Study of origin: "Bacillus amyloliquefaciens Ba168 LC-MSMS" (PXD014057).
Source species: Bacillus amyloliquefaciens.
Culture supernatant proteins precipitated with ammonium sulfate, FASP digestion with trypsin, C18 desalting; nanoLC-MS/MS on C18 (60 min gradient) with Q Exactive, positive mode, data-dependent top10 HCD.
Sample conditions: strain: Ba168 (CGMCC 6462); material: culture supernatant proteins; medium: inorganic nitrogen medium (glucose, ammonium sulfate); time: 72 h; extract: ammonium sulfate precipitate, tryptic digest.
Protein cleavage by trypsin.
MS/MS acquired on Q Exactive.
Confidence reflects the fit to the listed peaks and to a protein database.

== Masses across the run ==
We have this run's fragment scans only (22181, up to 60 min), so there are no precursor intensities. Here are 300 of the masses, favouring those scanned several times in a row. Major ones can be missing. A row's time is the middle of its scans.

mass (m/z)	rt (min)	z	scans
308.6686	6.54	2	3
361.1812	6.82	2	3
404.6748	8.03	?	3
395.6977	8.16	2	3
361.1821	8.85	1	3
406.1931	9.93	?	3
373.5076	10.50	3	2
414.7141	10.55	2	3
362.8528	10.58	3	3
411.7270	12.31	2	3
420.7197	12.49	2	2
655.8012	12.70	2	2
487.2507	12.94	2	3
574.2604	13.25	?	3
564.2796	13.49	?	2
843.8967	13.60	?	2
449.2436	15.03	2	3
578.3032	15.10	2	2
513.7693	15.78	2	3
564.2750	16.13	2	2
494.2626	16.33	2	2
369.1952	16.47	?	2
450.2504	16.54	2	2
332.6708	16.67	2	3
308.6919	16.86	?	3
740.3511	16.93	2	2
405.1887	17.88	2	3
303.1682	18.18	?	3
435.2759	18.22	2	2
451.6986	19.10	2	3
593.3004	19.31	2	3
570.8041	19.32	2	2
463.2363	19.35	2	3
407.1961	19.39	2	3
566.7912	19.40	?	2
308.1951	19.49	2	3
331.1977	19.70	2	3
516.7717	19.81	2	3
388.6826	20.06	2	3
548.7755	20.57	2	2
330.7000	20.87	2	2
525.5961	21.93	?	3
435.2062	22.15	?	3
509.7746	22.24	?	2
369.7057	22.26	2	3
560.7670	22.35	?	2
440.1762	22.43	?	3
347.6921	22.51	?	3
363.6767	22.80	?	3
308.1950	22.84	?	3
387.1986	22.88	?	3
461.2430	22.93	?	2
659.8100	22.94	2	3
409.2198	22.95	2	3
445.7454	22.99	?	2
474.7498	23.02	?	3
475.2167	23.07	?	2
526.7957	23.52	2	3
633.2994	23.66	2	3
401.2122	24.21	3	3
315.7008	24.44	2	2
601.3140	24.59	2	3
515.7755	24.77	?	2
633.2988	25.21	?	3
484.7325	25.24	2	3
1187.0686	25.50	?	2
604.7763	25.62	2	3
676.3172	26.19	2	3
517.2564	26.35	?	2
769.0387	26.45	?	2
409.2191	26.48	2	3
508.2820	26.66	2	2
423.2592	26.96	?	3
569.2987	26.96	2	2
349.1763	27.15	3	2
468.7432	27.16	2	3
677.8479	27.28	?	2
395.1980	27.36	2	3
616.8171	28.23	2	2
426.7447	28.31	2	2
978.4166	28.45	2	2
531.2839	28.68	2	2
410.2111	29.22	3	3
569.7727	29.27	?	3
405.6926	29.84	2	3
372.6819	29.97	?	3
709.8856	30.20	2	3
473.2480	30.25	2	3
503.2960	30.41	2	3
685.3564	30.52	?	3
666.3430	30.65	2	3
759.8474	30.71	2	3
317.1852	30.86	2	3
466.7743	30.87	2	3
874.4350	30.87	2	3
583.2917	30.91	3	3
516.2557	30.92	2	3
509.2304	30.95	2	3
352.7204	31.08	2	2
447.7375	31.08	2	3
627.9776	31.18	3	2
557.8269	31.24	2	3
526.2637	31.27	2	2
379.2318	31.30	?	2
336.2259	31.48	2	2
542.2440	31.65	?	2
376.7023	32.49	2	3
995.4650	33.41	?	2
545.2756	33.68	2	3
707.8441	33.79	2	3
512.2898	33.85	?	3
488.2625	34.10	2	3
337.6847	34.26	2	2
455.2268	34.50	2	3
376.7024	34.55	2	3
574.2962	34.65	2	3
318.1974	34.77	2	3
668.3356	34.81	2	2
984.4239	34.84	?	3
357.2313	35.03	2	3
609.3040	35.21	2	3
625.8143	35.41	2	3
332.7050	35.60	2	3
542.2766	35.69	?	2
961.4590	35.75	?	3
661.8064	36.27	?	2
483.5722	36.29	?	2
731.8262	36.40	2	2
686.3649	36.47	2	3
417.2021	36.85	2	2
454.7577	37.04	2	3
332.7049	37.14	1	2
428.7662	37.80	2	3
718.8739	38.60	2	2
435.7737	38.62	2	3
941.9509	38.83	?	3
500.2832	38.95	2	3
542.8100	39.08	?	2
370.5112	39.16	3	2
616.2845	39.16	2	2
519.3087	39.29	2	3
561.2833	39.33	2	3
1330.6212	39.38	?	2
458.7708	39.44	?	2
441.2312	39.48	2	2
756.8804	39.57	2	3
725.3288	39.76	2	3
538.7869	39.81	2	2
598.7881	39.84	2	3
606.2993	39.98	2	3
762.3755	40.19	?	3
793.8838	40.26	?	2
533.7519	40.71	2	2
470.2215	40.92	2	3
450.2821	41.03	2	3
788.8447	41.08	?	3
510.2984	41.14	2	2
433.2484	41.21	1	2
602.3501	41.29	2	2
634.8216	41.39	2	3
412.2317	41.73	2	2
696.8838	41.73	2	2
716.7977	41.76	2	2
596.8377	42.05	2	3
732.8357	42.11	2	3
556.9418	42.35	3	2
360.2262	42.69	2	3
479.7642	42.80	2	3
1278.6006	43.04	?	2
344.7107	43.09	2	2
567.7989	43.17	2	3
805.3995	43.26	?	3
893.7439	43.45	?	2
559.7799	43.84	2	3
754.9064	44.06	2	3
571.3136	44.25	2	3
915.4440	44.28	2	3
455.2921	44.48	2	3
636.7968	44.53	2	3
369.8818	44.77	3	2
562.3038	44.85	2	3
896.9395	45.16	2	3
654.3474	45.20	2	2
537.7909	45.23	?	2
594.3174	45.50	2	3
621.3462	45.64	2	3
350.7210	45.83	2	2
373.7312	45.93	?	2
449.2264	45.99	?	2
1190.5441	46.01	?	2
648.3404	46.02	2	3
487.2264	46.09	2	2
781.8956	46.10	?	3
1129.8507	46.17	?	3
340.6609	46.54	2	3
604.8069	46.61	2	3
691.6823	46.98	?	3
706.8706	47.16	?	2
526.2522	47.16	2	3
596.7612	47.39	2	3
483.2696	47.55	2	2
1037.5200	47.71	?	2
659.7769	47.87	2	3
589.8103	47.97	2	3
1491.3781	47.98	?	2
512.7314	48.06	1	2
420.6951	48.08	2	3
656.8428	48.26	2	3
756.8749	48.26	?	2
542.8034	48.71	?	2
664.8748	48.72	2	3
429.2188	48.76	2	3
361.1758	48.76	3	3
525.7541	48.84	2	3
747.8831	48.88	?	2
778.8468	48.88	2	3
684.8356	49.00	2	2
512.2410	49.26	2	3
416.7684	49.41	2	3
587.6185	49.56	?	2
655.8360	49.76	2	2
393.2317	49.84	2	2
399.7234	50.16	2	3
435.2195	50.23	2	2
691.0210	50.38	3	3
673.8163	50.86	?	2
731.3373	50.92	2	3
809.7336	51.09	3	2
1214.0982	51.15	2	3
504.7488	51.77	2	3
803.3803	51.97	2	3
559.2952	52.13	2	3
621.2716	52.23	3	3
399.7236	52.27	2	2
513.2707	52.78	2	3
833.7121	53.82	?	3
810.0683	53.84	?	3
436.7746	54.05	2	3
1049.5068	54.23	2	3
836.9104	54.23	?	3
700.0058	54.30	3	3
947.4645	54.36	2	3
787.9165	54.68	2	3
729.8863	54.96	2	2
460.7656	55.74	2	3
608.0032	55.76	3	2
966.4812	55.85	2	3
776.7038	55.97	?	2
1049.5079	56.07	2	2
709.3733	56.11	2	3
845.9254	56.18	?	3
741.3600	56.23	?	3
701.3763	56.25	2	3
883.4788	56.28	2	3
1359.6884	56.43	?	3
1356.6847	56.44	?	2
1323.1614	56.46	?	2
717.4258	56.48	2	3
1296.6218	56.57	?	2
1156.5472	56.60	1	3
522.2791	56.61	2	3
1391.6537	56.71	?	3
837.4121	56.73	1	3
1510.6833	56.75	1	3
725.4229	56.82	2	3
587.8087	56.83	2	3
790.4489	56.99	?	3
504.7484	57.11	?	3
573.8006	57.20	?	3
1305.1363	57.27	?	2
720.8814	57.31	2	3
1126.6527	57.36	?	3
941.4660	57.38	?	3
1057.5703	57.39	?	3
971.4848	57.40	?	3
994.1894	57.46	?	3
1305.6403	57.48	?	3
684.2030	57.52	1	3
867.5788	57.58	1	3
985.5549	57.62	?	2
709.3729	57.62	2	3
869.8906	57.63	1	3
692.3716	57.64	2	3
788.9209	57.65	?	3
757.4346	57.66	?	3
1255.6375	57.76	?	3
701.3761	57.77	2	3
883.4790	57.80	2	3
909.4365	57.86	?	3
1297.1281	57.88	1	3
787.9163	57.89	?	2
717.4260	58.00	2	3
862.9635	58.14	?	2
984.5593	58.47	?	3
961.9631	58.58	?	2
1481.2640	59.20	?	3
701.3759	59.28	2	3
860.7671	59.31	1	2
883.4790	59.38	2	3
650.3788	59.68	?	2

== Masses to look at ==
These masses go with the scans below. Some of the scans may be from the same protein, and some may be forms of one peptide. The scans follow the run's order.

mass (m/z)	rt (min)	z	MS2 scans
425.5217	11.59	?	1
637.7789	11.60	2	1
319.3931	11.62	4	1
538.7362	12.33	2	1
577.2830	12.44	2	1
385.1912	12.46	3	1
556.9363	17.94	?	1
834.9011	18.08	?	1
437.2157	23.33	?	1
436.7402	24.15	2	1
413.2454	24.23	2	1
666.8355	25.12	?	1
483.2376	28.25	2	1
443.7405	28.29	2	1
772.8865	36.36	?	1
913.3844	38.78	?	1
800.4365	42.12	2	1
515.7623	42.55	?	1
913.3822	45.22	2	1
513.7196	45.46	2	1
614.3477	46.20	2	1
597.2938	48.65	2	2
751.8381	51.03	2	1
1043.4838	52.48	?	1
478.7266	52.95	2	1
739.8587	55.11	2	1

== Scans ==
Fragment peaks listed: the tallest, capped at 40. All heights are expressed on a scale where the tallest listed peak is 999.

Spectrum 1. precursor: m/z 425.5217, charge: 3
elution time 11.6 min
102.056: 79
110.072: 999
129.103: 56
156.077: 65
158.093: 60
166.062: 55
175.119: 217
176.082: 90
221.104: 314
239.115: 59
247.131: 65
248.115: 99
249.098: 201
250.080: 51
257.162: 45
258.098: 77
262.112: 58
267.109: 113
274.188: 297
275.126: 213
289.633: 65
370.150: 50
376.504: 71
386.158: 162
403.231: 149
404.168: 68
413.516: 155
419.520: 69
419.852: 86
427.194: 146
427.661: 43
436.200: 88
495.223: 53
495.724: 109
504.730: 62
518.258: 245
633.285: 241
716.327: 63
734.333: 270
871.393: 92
Likeliest peptide: EHHHTDDEVR
Assignment confidence: 0.99
Marked peaks: 102.06 (a1), 110.07 (imm H), 158.09 (y1-NH3), 175.12 (y1), 239.12 (a2), 247.13 (internal HH-CO), 249.10 (b2-H2O), 257.16 (y2-NH3), 262.11 (b4-H2O++), 267.11 (b2), 274.19 (y2), 275.13 (internal HH), 370.15 (b6-H2O++), 386.16 (b3-H2O), 403.23 (y3), 404.17 (b3), 419.52 (parent-H2O+++), 419.85 (parent-H2O+++ 13C), 427.19 (y7-H2O++), 427.66 (b7-H2O++), 436.20 (y7++), 495.72 (y8-H2O++), 504.73 (y8++), 518.26 (y4), 633.29 (y5), 716.33 (y6-H2O), 734.33 (y6), 871.39 (y7)

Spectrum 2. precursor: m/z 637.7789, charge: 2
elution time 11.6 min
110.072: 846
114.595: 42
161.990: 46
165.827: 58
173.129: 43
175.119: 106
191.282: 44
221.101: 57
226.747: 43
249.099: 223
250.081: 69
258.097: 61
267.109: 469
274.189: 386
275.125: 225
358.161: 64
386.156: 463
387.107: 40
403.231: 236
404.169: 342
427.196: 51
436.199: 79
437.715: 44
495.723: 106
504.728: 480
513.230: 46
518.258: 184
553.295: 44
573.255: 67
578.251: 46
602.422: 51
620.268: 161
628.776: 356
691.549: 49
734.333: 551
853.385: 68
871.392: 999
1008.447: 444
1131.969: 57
Same neutral mass as scan 1, at another charge and at about the same time. Shared peaks include that scan's y1, y2, y3, y4, y6, y7, y7++ and y8++.
Likeliest peptide: EHHHTDDEVR
Assignment confidence: 0.99
Marked peaks: 110.07 (imm H), 175.12 (y1), 249.10 (b2-H2O), 267.11 (b2), 274.19 (y2), 275.13 (internal HH), 386.16 (b3-H2O), 403.23 (y3), 404.17 (b3), 427.20 (y7-H2O++), 436.20 (y7++), 495.72 (y8-H2O++), 504.73 (y8++), 513.23 (internal HHHT), 518.26 (y4), 573.26 (y9++), 628.78 (parent-H2O++), 734.33 (y6), 853.39 (y7-H2O), 871.39 (y7), 1008.45 (y8)

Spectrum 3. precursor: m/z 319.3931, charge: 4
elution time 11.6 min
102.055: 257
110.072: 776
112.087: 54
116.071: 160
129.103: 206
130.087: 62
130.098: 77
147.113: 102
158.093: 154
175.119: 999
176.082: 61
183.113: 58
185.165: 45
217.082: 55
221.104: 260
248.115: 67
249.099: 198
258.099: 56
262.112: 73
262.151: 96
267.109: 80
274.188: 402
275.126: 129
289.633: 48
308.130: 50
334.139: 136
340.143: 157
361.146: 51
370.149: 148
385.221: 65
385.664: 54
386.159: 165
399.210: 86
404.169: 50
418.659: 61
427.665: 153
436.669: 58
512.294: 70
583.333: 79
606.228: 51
The same neutral mass as scan 1, in a different charge state and at about the same time. The peaks in common include that scan's b2, b3, y1 and y2.
Likeliest peptide: EHHHTDDEVR
Assignment confidence: 0.99
Marked peaks: 102.06 (a1), 110.07 (imm H), 112.09 (imm R-NH3), 158.09 (y1-NH3), 175.12 (y1), 217.08 (internal TD), 249.10 (b2-H2O), 262.11 (b4-H2O++), 267.11 (b2), 274.19 (y2), 275.13 (internal HH), 370.15 (b6-H2O++), 385.22 (y3-H2O), 386.16 (b3-H2O), 404.17 (b3), 427.67 (b7-H2O++), 436.67 (b7++)

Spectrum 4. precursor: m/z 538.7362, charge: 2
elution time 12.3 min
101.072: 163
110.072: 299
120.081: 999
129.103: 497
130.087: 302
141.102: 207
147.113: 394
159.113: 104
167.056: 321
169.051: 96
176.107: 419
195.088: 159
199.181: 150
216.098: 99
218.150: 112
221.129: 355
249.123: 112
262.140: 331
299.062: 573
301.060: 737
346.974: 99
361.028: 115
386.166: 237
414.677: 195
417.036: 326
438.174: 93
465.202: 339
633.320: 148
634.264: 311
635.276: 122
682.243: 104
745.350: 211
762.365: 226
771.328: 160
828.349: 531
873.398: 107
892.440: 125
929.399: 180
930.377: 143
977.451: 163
Likeliest peptide: FTGHNEEDK
Assignment confidence: 0.99
Marked peaks: 110.07 (imm H), 120.08 (imm F), 129.10 (y1-H2O), 130.09 (y1-NH3), 147.11 (y1), 195.09 (internal GH), 221.13 (a2), 249.12 (b2), 262.14 (y2), 386.17 (y6++), 414.68 (y7++), 438.17 (internal GHNE), 465.20 (y8++), 634.26 (y5), 771.33 (y6), 828.35 (y7), 929.40 (y8)

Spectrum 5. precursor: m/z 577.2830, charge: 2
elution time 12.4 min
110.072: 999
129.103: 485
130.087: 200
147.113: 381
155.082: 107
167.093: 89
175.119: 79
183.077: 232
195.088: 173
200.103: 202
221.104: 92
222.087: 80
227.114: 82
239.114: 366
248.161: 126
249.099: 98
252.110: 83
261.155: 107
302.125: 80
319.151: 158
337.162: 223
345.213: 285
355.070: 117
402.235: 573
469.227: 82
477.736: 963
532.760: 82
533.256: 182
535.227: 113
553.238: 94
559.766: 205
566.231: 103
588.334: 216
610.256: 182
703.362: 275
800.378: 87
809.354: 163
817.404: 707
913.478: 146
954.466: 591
Likeliest peptide: AQHNDSVGPTK
Assignment confidence: 0.99
Marked peaks: 110.07 (imm H), 129.10 (y1-H2O), 130.09 (y1-NH3), 147.11 (y1), 155.08 (internal GP), 183.08 (b2-NH3), 200.10 (b2), 248.16 (y2), 252.11 (internal HN), 319.15 (b3-H2O), 337.16 (b3), 345.21 (y3), 402.24 (y4), 469.23 (y9-NH3++), 477.74 (y9++), 532.76 (y10-H2O++), 533.26 (y10-NH3++), 566.23 (b5), 588.33 (y6), 703.36 (y7), 800.38 (y8-NH3), 809.35 (b8), 817.40 (y8), 954.47 (y9)

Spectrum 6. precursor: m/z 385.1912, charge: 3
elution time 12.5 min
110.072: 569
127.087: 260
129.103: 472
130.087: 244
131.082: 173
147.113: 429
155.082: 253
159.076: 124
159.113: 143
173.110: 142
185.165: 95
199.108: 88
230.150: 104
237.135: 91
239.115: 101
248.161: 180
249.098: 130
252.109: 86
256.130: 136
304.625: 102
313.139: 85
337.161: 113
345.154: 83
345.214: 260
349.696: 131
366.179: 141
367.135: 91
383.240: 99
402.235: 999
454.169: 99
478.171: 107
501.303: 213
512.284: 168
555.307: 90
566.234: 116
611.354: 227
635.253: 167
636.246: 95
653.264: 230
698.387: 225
The same neutral mass as scan 5, in a different charge state and at about the same time. Shared peaks include scan 5's b3, b5, y1, y2, y3 and y4.
Likeliest peptide: AQHNDSVGPTK
Assignment confidence: 0.99
Marked peaks: 110.07 (imm H), 127.09 (internal GP-CO), 129.10 (y1-H2O), 130.09 (y1-NH3), 147.11 (y1), 155.08 (internal GP), 173.11 (y3++), 199.11 (internal PT), 230.15 (y2-H2O), 248.16 (y2), 252.11 (internal HN), 256.13 (internal GPT), 337.16 (b3), 345.21 (y3), 367.14 (internal HND), 402.24 (y4), 454.17 (internal HNDS), 501.30 (y5), 566.23 (b5), 635.25 (b6-H2O), 653.26 (b6)

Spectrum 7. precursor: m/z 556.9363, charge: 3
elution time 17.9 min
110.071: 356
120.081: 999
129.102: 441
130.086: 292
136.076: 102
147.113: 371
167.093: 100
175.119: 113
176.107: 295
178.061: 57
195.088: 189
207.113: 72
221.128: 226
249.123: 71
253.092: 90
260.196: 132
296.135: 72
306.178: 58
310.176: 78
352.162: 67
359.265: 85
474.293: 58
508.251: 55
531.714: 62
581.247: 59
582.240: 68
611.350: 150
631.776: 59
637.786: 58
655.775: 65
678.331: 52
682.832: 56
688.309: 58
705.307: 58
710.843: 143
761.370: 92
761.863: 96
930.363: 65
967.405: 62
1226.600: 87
Against scan 4, the neutral mass is about 592.33 Da heavier. Shared peaks include that scan's b2 and y1. Moved by the same mass, divided by the ion's charge: that scan's y5 to 1226.60 (y10 here), y7++ to 710.84 (y12++ here), y8++ to 761.37 (y13++ here).
Likeliest peptide: FTGHNEEDKHDVLK
Assignment confidence: 0.99
Marked peaks: 110.07 (imm H), 120.08 (imm F), 129.10 (y1-H2O), 130.09 (y1-NH3), 147.11 (y1), 167.09 (internal GH-CO), 195.09 (internal GH), 221.13 (a2), 249.12 (b2), 253.09 (internal HD), 260.20 (y2), 296.14 (internal TGH), 306.18 (y5++), 352.16 (internal HDV), 359.27 (y3), 474.29 (y4), 611.35 (y5), 655.78 (b11++), 705.31 (b12++), 710.84 (y12++), 761.37 (y13++), 930.36 (b8), 1226.60 (y10)

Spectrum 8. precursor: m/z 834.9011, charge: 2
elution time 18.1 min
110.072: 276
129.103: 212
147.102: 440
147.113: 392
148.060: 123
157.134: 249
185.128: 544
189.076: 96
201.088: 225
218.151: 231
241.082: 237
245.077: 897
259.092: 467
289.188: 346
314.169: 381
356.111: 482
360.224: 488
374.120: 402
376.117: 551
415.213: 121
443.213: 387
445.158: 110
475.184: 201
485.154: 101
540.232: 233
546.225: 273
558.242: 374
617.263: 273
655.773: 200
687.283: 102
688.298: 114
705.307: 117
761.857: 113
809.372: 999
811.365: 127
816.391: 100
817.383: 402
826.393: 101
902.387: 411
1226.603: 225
Same neutral mass as scan 7, in a different charge state and at about the same time. The peaks in common include scan 7's b11++, b12++, y1 and y10.
Likeliest peptide: FTGHNEEDKHDVLK
Assignment confidence: 0.90
Marked peaks: 110.07 (imm H), 129.10 (y1-H2O), 147.11 (y1), 655.77 (b11++), 705.31 (b12++), 761.86 (b13++), 826.39 (parent-NH3++), 1226.60 (y10)

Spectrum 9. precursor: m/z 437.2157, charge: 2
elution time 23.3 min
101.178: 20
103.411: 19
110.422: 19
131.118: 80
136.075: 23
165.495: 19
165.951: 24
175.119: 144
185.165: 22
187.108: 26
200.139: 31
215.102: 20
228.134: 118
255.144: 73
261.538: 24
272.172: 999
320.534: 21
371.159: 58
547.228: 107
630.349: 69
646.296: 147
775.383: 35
Likeliest peptide: GGIVC(+57.02)DPR
Assignment confidence: 0.99
Marked peaks: 175.12 (y1), 200.14 (a3), 228.13 (b3), 255.14 (y2-NH3), 272.17 (y2), 547.23 (y4), 646.30 (y5)

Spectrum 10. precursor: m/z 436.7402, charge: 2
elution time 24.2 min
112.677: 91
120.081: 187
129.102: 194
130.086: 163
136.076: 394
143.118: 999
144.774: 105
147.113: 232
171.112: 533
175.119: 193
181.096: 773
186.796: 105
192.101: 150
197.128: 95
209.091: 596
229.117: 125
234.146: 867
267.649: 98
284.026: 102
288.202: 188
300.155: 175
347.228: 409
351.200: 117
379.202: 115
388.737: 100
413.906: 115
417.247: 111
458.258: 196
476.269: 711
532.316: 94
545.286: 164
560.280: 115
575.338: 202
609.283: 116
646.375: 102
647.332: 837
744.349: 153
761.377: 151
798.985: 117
Likeliest peptide: EPAVEISK
Assignment confidence: 0.99
Marked peaks: 129.10 (y1-H2O), 130.09 (y1-NH3), 147.11 (y1), 209.09 (b2-H2O), 234.15 (y2), 300.16 (internal AVE), 347.23 (y3), 458.26 (y4-H2O), 476.27 (y4), 575.34 (y5), 646.38 (y6)

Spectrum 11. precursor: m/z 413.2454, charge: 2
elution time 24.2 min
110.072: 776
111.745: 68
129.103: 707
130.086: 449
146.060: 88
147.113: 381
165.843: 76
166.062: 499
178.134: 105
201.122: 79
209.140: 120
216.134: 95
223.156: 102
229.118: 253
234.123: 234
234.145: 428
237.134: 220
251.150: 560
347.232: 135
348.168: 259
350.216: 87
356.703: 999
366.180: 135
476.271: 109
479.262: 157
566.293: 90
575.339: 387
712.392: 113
Likeliest peptide: IHVEISK
Assignment confidence: 0.99
Marked peaks: 110.07 (imm H), 129.10 (y1-H2O), 130.09 (y1-NH3), 147.11 (y1), 201.12 (internal IS), 209.14 (internal HV-CO), 216.13 (y2-H2O), 223.16 (a2), 229.12 (internal VE), 234.15 (y2), 237.13 (internal HV), 251.15 (b2), 347.23 (y3), 348.17 (internal HVE-H2O), 350.22 (b3), 356.70 (y6++), 366.18 (internal HVE), 476.27 (y4), 479.26 (b4), 575.34 (y5), 712.39 (y6)

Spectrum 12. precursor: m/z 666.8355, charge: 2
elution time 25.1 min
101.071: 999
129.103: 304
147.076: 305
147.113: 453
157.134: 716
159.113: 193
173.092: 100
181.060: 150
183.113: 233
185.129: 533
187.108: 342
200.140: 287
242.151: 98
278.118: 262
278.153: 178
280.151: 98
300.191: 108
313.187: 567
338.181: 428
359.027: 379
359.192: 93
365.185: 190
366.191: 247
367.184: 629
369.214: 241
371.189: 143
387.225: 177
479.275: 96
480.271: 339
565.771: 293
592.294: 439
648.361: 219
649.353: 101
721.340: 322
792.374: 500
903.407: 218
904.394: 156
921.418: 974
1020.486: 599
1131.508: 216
Likeliest peptide: ALQVEAESEQTK
Assignment confidence: 0.99
Marked peaks: 101.07 (imm Q), 129.10 (y1-H2O), 147.11 (y1), 157.13 (a2), 185.13 (b2), 242.15 (internal LQ), 313.19 (b3), 359.19 (y3-NH3), 565.77 (y10-H2O++), 592.29 (y5), 721.34 (y6), 792.37 (y7), 903.41 (y8-H2O), 904.39 (y8-NH3), 921.42 (y8), 1020.49 (y9), 1131.51 (y10-NH3)

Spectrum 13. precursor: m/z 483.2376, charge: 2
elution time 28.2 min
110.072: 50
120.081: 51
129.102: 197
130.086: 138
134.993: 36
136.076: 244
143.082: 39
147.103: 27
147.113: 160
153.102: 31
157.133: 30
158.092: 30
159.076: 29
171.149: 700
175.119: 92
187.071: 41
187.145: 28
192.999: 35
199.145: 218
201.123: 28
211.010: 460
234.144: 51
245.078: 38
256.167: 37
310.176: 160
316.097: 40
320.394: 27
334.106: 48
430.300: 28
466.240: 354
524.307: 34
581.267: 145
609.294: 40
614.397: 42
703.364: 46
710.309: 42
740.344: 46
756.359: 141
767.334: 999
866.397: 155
Likeliest peptide: VVGEDGFSR
Assignment confidence: 0.99
Marked peaks: 120.08 (imm F), 158.09 (y1-NH3), 159.08 (internal GE-CO), 171.15 (a2), 175.12 (y1), 187.07 (internal GE), 199.15 (b2), 245.08 (internal ED), 256.17 (b3), 466.24 (y4), 581.27 (y5), 710.31 (y6), 767.33 (y7), 866.40 (y8)

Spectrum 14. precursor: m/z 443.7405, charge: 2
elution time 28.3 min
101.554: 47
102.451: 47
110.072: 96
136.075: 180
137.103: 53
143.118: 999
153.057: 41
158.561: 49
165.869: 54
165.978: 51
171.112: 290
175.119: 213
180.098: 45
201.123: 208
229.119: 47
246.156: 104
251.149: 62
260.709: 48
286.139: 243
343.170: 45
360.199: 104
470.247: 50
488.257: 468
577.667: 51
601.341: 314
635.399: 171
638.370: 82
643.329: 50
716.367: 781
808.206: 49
Likeliest peptide: GLDIQNAR
Assignment confidence: 0.99
Marked peaks: 143.12 (a2), 171.11 (b2), 175.12 (y1), 201.12 (internal LD-CO), 229.12 (internal LD), 246.16 (y2), 286.14 (b3), 343.17 (y3-NH3), 360.20 (y3), 470.25 (y4-H2O), 488.26 (y4), 601.34 (y5), 716.37 (y6)

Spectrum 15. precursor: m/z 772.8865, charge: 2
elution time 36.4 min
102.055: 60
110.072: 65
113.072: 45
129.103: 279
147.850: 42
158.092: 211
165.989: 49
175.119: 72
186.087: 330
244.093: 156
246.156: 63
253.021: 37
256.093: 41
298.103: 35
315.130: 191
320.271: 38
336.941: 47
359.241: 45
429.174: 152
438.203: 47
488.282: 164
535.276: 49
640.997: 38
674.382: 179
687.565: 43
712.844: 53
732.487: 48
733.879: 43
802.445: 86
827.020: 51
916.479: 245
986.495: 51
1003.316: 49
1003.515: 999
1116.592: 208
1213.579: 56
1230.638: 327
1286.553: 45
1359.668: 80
Likeliest peptide: NAENISNQSVEIAR
Assignment confidence: 0.99
Marked peaks: 102.06 (imm E), 158.09 (a2), 175.12 (y1), 186.09 (b2), 244.09 (internal EN), 246.16 (y2), 298.10 (b3-NH3), 315.13 (b3), 359.24 (y3), 429.17 (b4), 488.28 (y4), 674.38 (y6), 802.45 (y7), 916.48 (y8), 986.50 (y9-NH3), 1003.52 (y9), 1116.59 (y10), 1230.64 (y11), 1359.67 (y12)

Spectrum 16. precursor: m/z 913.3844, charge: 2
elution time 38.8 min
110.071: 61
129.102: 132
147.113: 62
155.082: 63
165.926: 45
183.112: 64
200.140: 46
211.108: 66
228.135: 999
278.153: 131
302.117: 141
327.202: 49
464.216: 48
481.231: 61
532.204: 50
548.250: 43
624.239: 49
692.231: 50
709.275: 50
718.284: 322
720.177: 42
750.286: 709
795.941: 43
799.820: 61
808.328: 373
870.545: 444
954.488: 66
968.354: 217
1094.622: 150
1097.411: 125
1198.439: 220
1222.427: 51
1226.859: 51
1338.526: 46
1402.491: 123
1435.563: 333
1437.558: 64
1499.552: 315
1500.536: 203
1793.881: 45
Likeliest peptide: LNVPGM(+15.99)TEC(+57.02)PSC(+57.02)GEMK
Assignment confidence: 0.99
Marked peaks: 129.10 (y1-H2O), 147.11 (y1), 155.08 (internal PG), 200.14 (a2), 211.11 (b2-NH3), 228.14 (b2), 278.15 (y2), 302.12 (internal PGM(+15.99)), 327.20 (b3), 464.22 (y4), 532.20 (internal PGM(+15.99)TE), 624.24 (y5), 692.23 (internal PGM(+15.99)TEC(+57.02)), 718.28 (y13-CH4SO++), 750.29 (y13++), 799.82 (y14++), 808.33 (y7), 968.35 (y8), 1097.41 (y9), 1198.44 (y10), 1402.49 (y12), 1435.56 (y13-CH4SO), 1499.55 (y13)

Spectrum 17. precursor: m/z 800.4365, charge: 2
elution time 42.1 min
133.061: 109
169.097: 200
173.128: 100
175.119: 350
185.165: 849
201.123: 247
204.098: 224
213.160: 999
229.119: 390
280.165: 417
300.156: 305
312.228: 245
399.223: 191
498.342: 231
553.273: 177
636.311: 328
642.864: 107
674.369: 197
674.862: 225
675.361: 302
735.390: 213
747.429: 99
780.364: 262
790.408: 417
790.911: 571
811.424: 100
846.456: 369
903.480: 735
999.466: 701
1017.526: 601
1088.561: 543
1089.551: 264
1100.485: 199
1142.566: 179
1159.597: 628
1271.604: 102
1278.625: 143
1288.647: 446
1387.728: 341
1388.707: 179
Likeliest peptide: IVVEAANGPTTLEGTK
Assignment confidence: 0.90
Marked peaks: 185.17 (a2), 201.12 (internal VE-CO), 213.16 (b2), 229.12 (internal VE), 300.16 (internal VEA), 312.23 (b3), 399.22 (internal VVEA), 636.31 (y13-NH3++), 735.39 (y15-NH3++), 846.46 (y8), 903.48 (y9), 1017.53 (y10), 1088.56 (y11), 1142.57 (y12-NH3), 1159.60 (y12), 1271.60 (y13-NH3), 1288.65 (y13), 1387.73 (y14)

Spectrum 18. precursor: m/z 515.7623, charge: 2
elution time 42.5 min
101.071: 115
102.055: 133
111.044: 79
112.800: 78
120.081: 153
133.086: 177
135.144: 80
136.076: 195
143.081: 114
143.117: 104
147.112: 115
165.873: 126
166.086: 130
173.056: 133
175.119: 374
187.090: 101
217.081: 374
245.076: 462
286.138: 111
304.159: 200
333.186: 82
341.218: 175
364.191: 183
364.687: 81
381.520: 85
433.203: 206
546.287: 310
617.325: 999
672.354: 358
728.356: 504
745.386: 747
Likeliest peptide: DGLQALEER
Assignment confidence: 0.99
Marked peaks: 101.07 (imm Q), 102.06 (imm E), 173.06 (b2), 175.12 (y1), 286.14 (b3), 304.16 (y2), 364.19 (y6-H2O++), 364.69 (y6-NH3++), 433.20 (y3), 546.29 (y4), 617.33 (y5), 728.36 (y6-NH3), 745.39 (y6)

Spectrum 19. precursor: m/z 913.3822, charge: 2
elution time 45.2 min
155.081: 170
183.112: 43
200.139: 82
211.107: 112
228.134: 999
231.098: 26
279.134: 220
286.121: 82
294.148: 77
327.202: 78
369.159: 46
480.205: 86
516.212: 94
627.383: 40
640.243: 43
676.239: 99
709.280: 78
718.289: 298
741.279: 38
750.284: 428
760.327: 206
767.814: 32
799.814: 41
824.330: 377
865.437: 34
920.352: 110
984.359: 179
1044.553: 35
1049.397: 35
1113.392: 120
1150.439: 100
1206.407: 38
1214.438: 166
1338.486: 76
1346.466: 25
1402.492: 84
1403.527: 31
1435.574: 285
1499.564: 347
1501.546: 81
The same precursor as scan 16, but 6 min later. A modification may sit on another residue here, which would move the fragments between the two sites. The peaks in common include that scan's b2, b3, y12, y13, y13++ and y14++.
Likeliest peptide: LNVPGMTEC(+57.02)PSC(+57.02)GEM(+15.99)K
Assignment confidence: 0.99
Marked peaks: 155.08 (internal PG), 200.14 (a2), 211.11 (b2-NH3), 228.13 (b2), 231.10 (internal TE), 286.12 (internal PGM), 294.15 (y2), 327.20 (b3), 480.21 (y4), 516.21 (internal PGMTE), 640.24 (y5), 676.24 (internal PGMTEC(+57.02)), 718.29 (y13-CH4SO++), 741.28 (y13-H2O++), 750.28 (y13++), 760.33 (y7-CH4SO), 767.81 (y14-CH4SO++), 799.81 (y14++), 824.33 (y7), 984.36 (y8), 1049.40 (y9-CH4SO), 1113.39 (y9), 1214.44 (y10), 1402.49 (y12), 1499.56 (y13)

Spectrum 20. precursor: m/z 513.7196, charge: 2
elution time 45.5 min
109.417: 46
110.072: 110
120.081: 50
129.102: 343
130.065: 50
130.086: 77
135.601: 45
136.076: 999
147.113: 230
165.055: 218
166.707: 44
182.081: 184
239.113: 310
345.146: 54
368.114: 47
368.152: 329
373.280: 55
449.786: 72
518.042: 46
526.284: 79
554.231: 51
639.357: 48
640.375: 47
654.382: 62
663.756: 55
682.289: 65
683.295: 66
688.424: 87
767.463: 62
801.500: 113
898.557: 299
Likeliest peptide: no confident match
Part of the spectrum fits: KPIVTDILK/2 at m/z 513.83, with 147.11 (y1), 373.28 (y3), 654.38 (b6), 688.42 (y6), 767.46 (b7), 898.56 (y8)

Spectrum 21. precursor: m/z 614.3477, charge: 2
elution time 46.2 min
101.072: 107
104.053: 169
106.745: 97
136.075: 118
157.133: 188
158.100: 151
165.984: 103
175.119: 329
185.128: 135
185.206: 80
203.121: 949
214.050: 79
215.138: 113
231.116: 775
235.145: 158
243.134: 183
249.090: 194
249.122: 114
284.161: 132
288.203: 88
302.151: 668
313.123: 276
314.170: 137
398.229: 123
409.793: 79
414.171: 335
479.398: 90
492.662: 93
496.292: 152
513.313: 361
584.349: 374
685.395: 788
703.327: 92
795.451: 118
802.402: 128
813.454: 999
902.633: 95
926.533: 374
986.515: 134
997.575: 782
Likeliest peptide: MVALQTAPQIR
Assignment confidence: 0.99
Marked peaks: 101.07 (imm Q), 104.05 (imm M), 157.13 (internal AL-CO), 175.12 (y1), 185.13 (internal AL), 203.12 (a2), 231.12 (b2), 284.16 (y5-NH3++), 288.20 (y2), 302.15 (b3), 398.23 (y7-H2O++), 496.29 (y4-NH3), 513.31 (y4), 584.35 (y5), 685.40 (y6), 795.45 (y7-H2O), 813.45 (y7), 926.53 (y8), 997.58 (y9)

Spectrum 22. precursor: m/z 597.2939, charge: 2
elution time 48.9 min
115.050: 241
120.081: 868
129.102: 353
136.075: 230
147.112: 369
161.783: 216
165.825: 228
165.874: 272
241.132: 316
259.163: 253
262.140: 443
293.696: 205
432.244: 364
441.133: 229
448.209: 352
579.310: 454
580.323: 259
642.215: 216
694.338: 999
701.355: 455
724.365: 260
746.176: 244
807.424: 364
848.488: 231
Likeliest peptide: unknown

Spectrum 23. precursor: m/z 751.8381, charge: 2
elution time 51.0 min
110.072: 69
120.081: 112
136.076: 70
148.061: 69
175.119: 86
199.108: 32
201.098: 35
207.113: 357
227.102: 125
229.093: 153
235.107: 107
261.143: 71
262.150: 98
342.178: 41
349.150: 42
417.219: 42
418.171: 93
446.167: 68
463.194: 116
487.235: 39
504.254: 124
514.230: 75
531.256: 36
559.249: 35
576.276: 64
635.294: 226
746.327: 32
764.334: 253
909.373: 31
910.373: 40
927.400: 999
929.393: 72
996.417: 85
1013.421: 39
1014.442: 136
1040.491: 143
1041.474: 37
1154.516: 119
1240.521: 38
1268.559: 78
Likeliest peptide: SFNNIYEMSQNR
Assignment confidence: 0.99
Marked peaks: 120.08 (imm F), 136.08 (imm Y), 175.12 (y1), 201.10 (internal NN-CO), 207.11 (a2), 229.09 (internal NN), 235.11 (b2), 342.18 (internal NNI), 349.15 (b3), 417.22 (y3), 446.17 (b4-NH3), 463.19 (b4), 504.25 (y4), 559.25 (b5-NH3), 576.28 (b5), 635.29 (y5), 746.33 (y6-H2O), 764.33 (y6), 909.37 (y7-H2O), 910.37 (y7-NH3), 927.40 (y7), 1040.49 (y8), 1154.52 (y9), 1268.56 (y10)

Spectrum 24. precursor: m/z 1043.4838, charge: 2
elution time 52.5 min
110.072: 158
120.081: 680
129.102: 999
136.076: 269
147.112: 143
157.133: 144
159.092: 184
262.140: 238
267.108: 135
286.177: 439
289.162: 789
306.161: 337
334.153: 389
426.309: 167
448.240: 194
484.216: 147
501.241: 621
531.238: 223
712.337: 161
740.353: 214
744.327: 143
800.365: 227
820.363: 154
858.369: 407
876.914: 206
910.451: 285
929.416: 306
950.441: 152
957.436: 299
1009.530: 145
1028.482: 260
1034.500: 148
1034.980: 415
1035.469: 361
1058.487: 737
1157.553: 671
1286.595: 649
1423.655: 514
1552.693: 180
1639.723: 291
Likeliest peptide: WFLSEHEVTVNNEPDNR
Assignment confidence: 0.99
Marked peaks: 110.07 (imm H), 120.08 (imm F), 159.09 (imm W), 267.11 (internal EH), 289.16 (y2), 306.16 (a2), 334.15 (b2), 484.22 (y4-NH3), 501.24 (y4), 712.34 (y12++), 744.33 (y6), 800.37 (b6), 820.36 (y14++), 858.37 (y7), 876.91 (y15++), 929.42 (b7), 950.44 (y16++), 957.44 (y8), 1028.48 (b8), 1034.98 (parent-NH3++), 1058.49 (y9), 1157.55 (y10), 1286.60 (y11), 1423.66 (y12), 1552.69 (y13), 1639.72 (y14)

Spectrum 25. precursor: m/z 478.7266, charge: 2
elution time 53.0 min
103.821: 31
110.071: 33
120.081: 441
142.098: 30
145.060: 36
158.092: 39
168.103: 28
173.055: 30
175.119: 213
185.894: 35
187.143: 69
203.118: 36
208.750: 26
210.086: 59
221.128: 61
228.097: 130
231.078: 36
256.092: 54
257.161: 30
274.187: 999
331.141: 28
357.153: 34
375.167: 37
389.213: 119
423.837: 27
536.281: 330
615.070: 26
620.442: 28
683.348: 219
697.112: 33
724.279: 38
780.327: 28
Likeliest peptide: DGTFFDVR
Assignment confidence: 0.99
Marked peaks: 120.08 (imm F), 145.06 (a2), 158.09 (y1-NH3), 173.06 (b2), 175.12 (y1), 256.09 (b3-H2O), 257.16 (y2-NH3), 274.19 (y2), 389.21 (y3), 536.28 (y4), 683.35 (y5)

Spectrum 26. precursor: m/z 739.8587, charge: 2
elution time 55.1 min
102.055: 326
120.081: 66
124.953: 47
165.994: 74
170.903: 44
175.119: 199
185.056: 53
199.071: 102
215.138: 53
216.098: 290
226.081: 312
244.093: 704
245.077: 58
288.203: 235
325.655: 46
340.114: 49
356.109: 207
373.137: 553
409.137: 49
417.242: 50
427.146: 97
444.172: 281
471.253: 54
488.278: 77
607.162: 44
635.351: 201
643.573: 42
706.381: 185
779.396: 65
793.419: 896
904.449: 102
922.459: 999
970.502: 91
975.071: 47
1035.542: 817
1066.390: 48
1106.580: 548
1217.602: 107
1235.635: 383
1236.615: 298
Likeliest peptide: unassigned

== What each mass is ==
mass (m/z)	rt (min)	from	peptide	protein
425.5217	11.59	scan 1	EHHHTDDEVR	mtnD
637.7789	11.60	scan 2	EHHHTDDEVR	mtnD
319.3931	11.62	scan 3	EHHHTDDEVR	mtnD
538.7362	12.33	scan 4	FTGHNEEDK	Glutamate dehydrogenase (A0AAP7N7U4)
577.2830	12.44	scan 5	AQHNDSVGPTK	Glutamate dehydrogenase (A0AAP7N7U4)
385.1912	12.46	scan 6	AQHNDSVGPTK	Glutamate dehydrogenase (A0AAP7N7U4)
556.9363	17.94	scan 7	FTGHNEEDKHDVLK	Glutamate dehydrogenase (A0AAP7N7U4)
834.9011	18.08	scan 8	FTGHNEEDKHDVLK	Glutamate dehydrogenase (A0AAP7N7U4)
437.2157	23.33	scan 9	GGIVC(+57.02)DPR	Glutamate dehydrogenase (A0AAP7N7U4)
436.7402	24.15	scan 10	EPAVEISK	Toxic anion resistance protein (A0A9Q3LHE8)
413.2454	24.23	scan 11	IHVEISK	Toxic anion resistance protein (A0A9Q3LHE8)
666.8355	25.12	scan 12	ALQVEAESEQTK	grpE
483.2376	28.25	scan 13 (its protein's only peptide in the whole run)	VVGEDGFSR	Integral inner membrane protein (A0AAP7T9L6) (rests on one peptide)
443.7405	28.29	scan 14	GLDIQNAR	Glutamate dehydrogenase (A0AAP7N7U4)
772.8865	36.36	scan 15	NAENISNQSVEIAR	Toxic anion resistance protein (A0A9Q3LHE8)
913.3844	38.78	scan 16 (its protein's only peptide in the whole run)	LNVPGM(+15.99)TEC(+57.02)PSC(+57.02)GEMK	rpmF (rests on one peptide)
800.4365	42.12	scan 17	IVVEAANGPTTLEGTK	Glutamate dehydrogenase (A0AAP7N7U4)
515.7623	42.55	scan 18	DGLQALEER	Toxic anion resistance protein (A0A9Q3LHE8)
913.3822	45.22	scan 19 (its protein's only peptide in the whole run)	LNVPGMTEC(+57.02)PSC(+57.02)GEM(+15.99)K	rpmF (rests on one peptide)
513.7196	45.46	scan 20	not assigned	-
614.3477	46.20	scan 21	MVALQTAPQIR	Toxic anion resistance protein (A0A9Q3LHE8)
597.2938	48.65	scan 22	not assigned	-
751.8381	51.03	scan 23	SFNNIYEMSQNR	Glutamate dehydrogenase (A0AAP7N7U4)
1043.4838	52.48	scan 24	WFLSEHEVTVNNEPDNR	rlbA
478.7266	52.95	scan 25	DGTFFDVR	mtnD
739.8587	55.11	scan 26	not assigned	-

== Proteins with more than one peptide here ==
- Scans 1, 2, 3 and 25: 2 peptides of Acireductone dioxygenase (mtnD, A0AAP7TCJ8). These scans cover residues 99-108 and 123-130 of its 178 residues.
- Scans 4, 5, 6, 7, 8, 9, 14, 17 and 23: 7 peptides of Glutamate dehydrogenase (BKP66_14005, A0AAP7N7U4). These scans cover residues 6-19, 70-80, 117-124, 216-223, 320-335 and 387-398 of its 424 residues.
- Scans 10, 11, 15, 18 and 21: 5 peptides of Toxic anion resistance protein (PV946_16575, A0A9Q3LHE8). These scans cover residues 55-62, 133-139, 206-214, 223-233 and 291-304 of its 362 residues.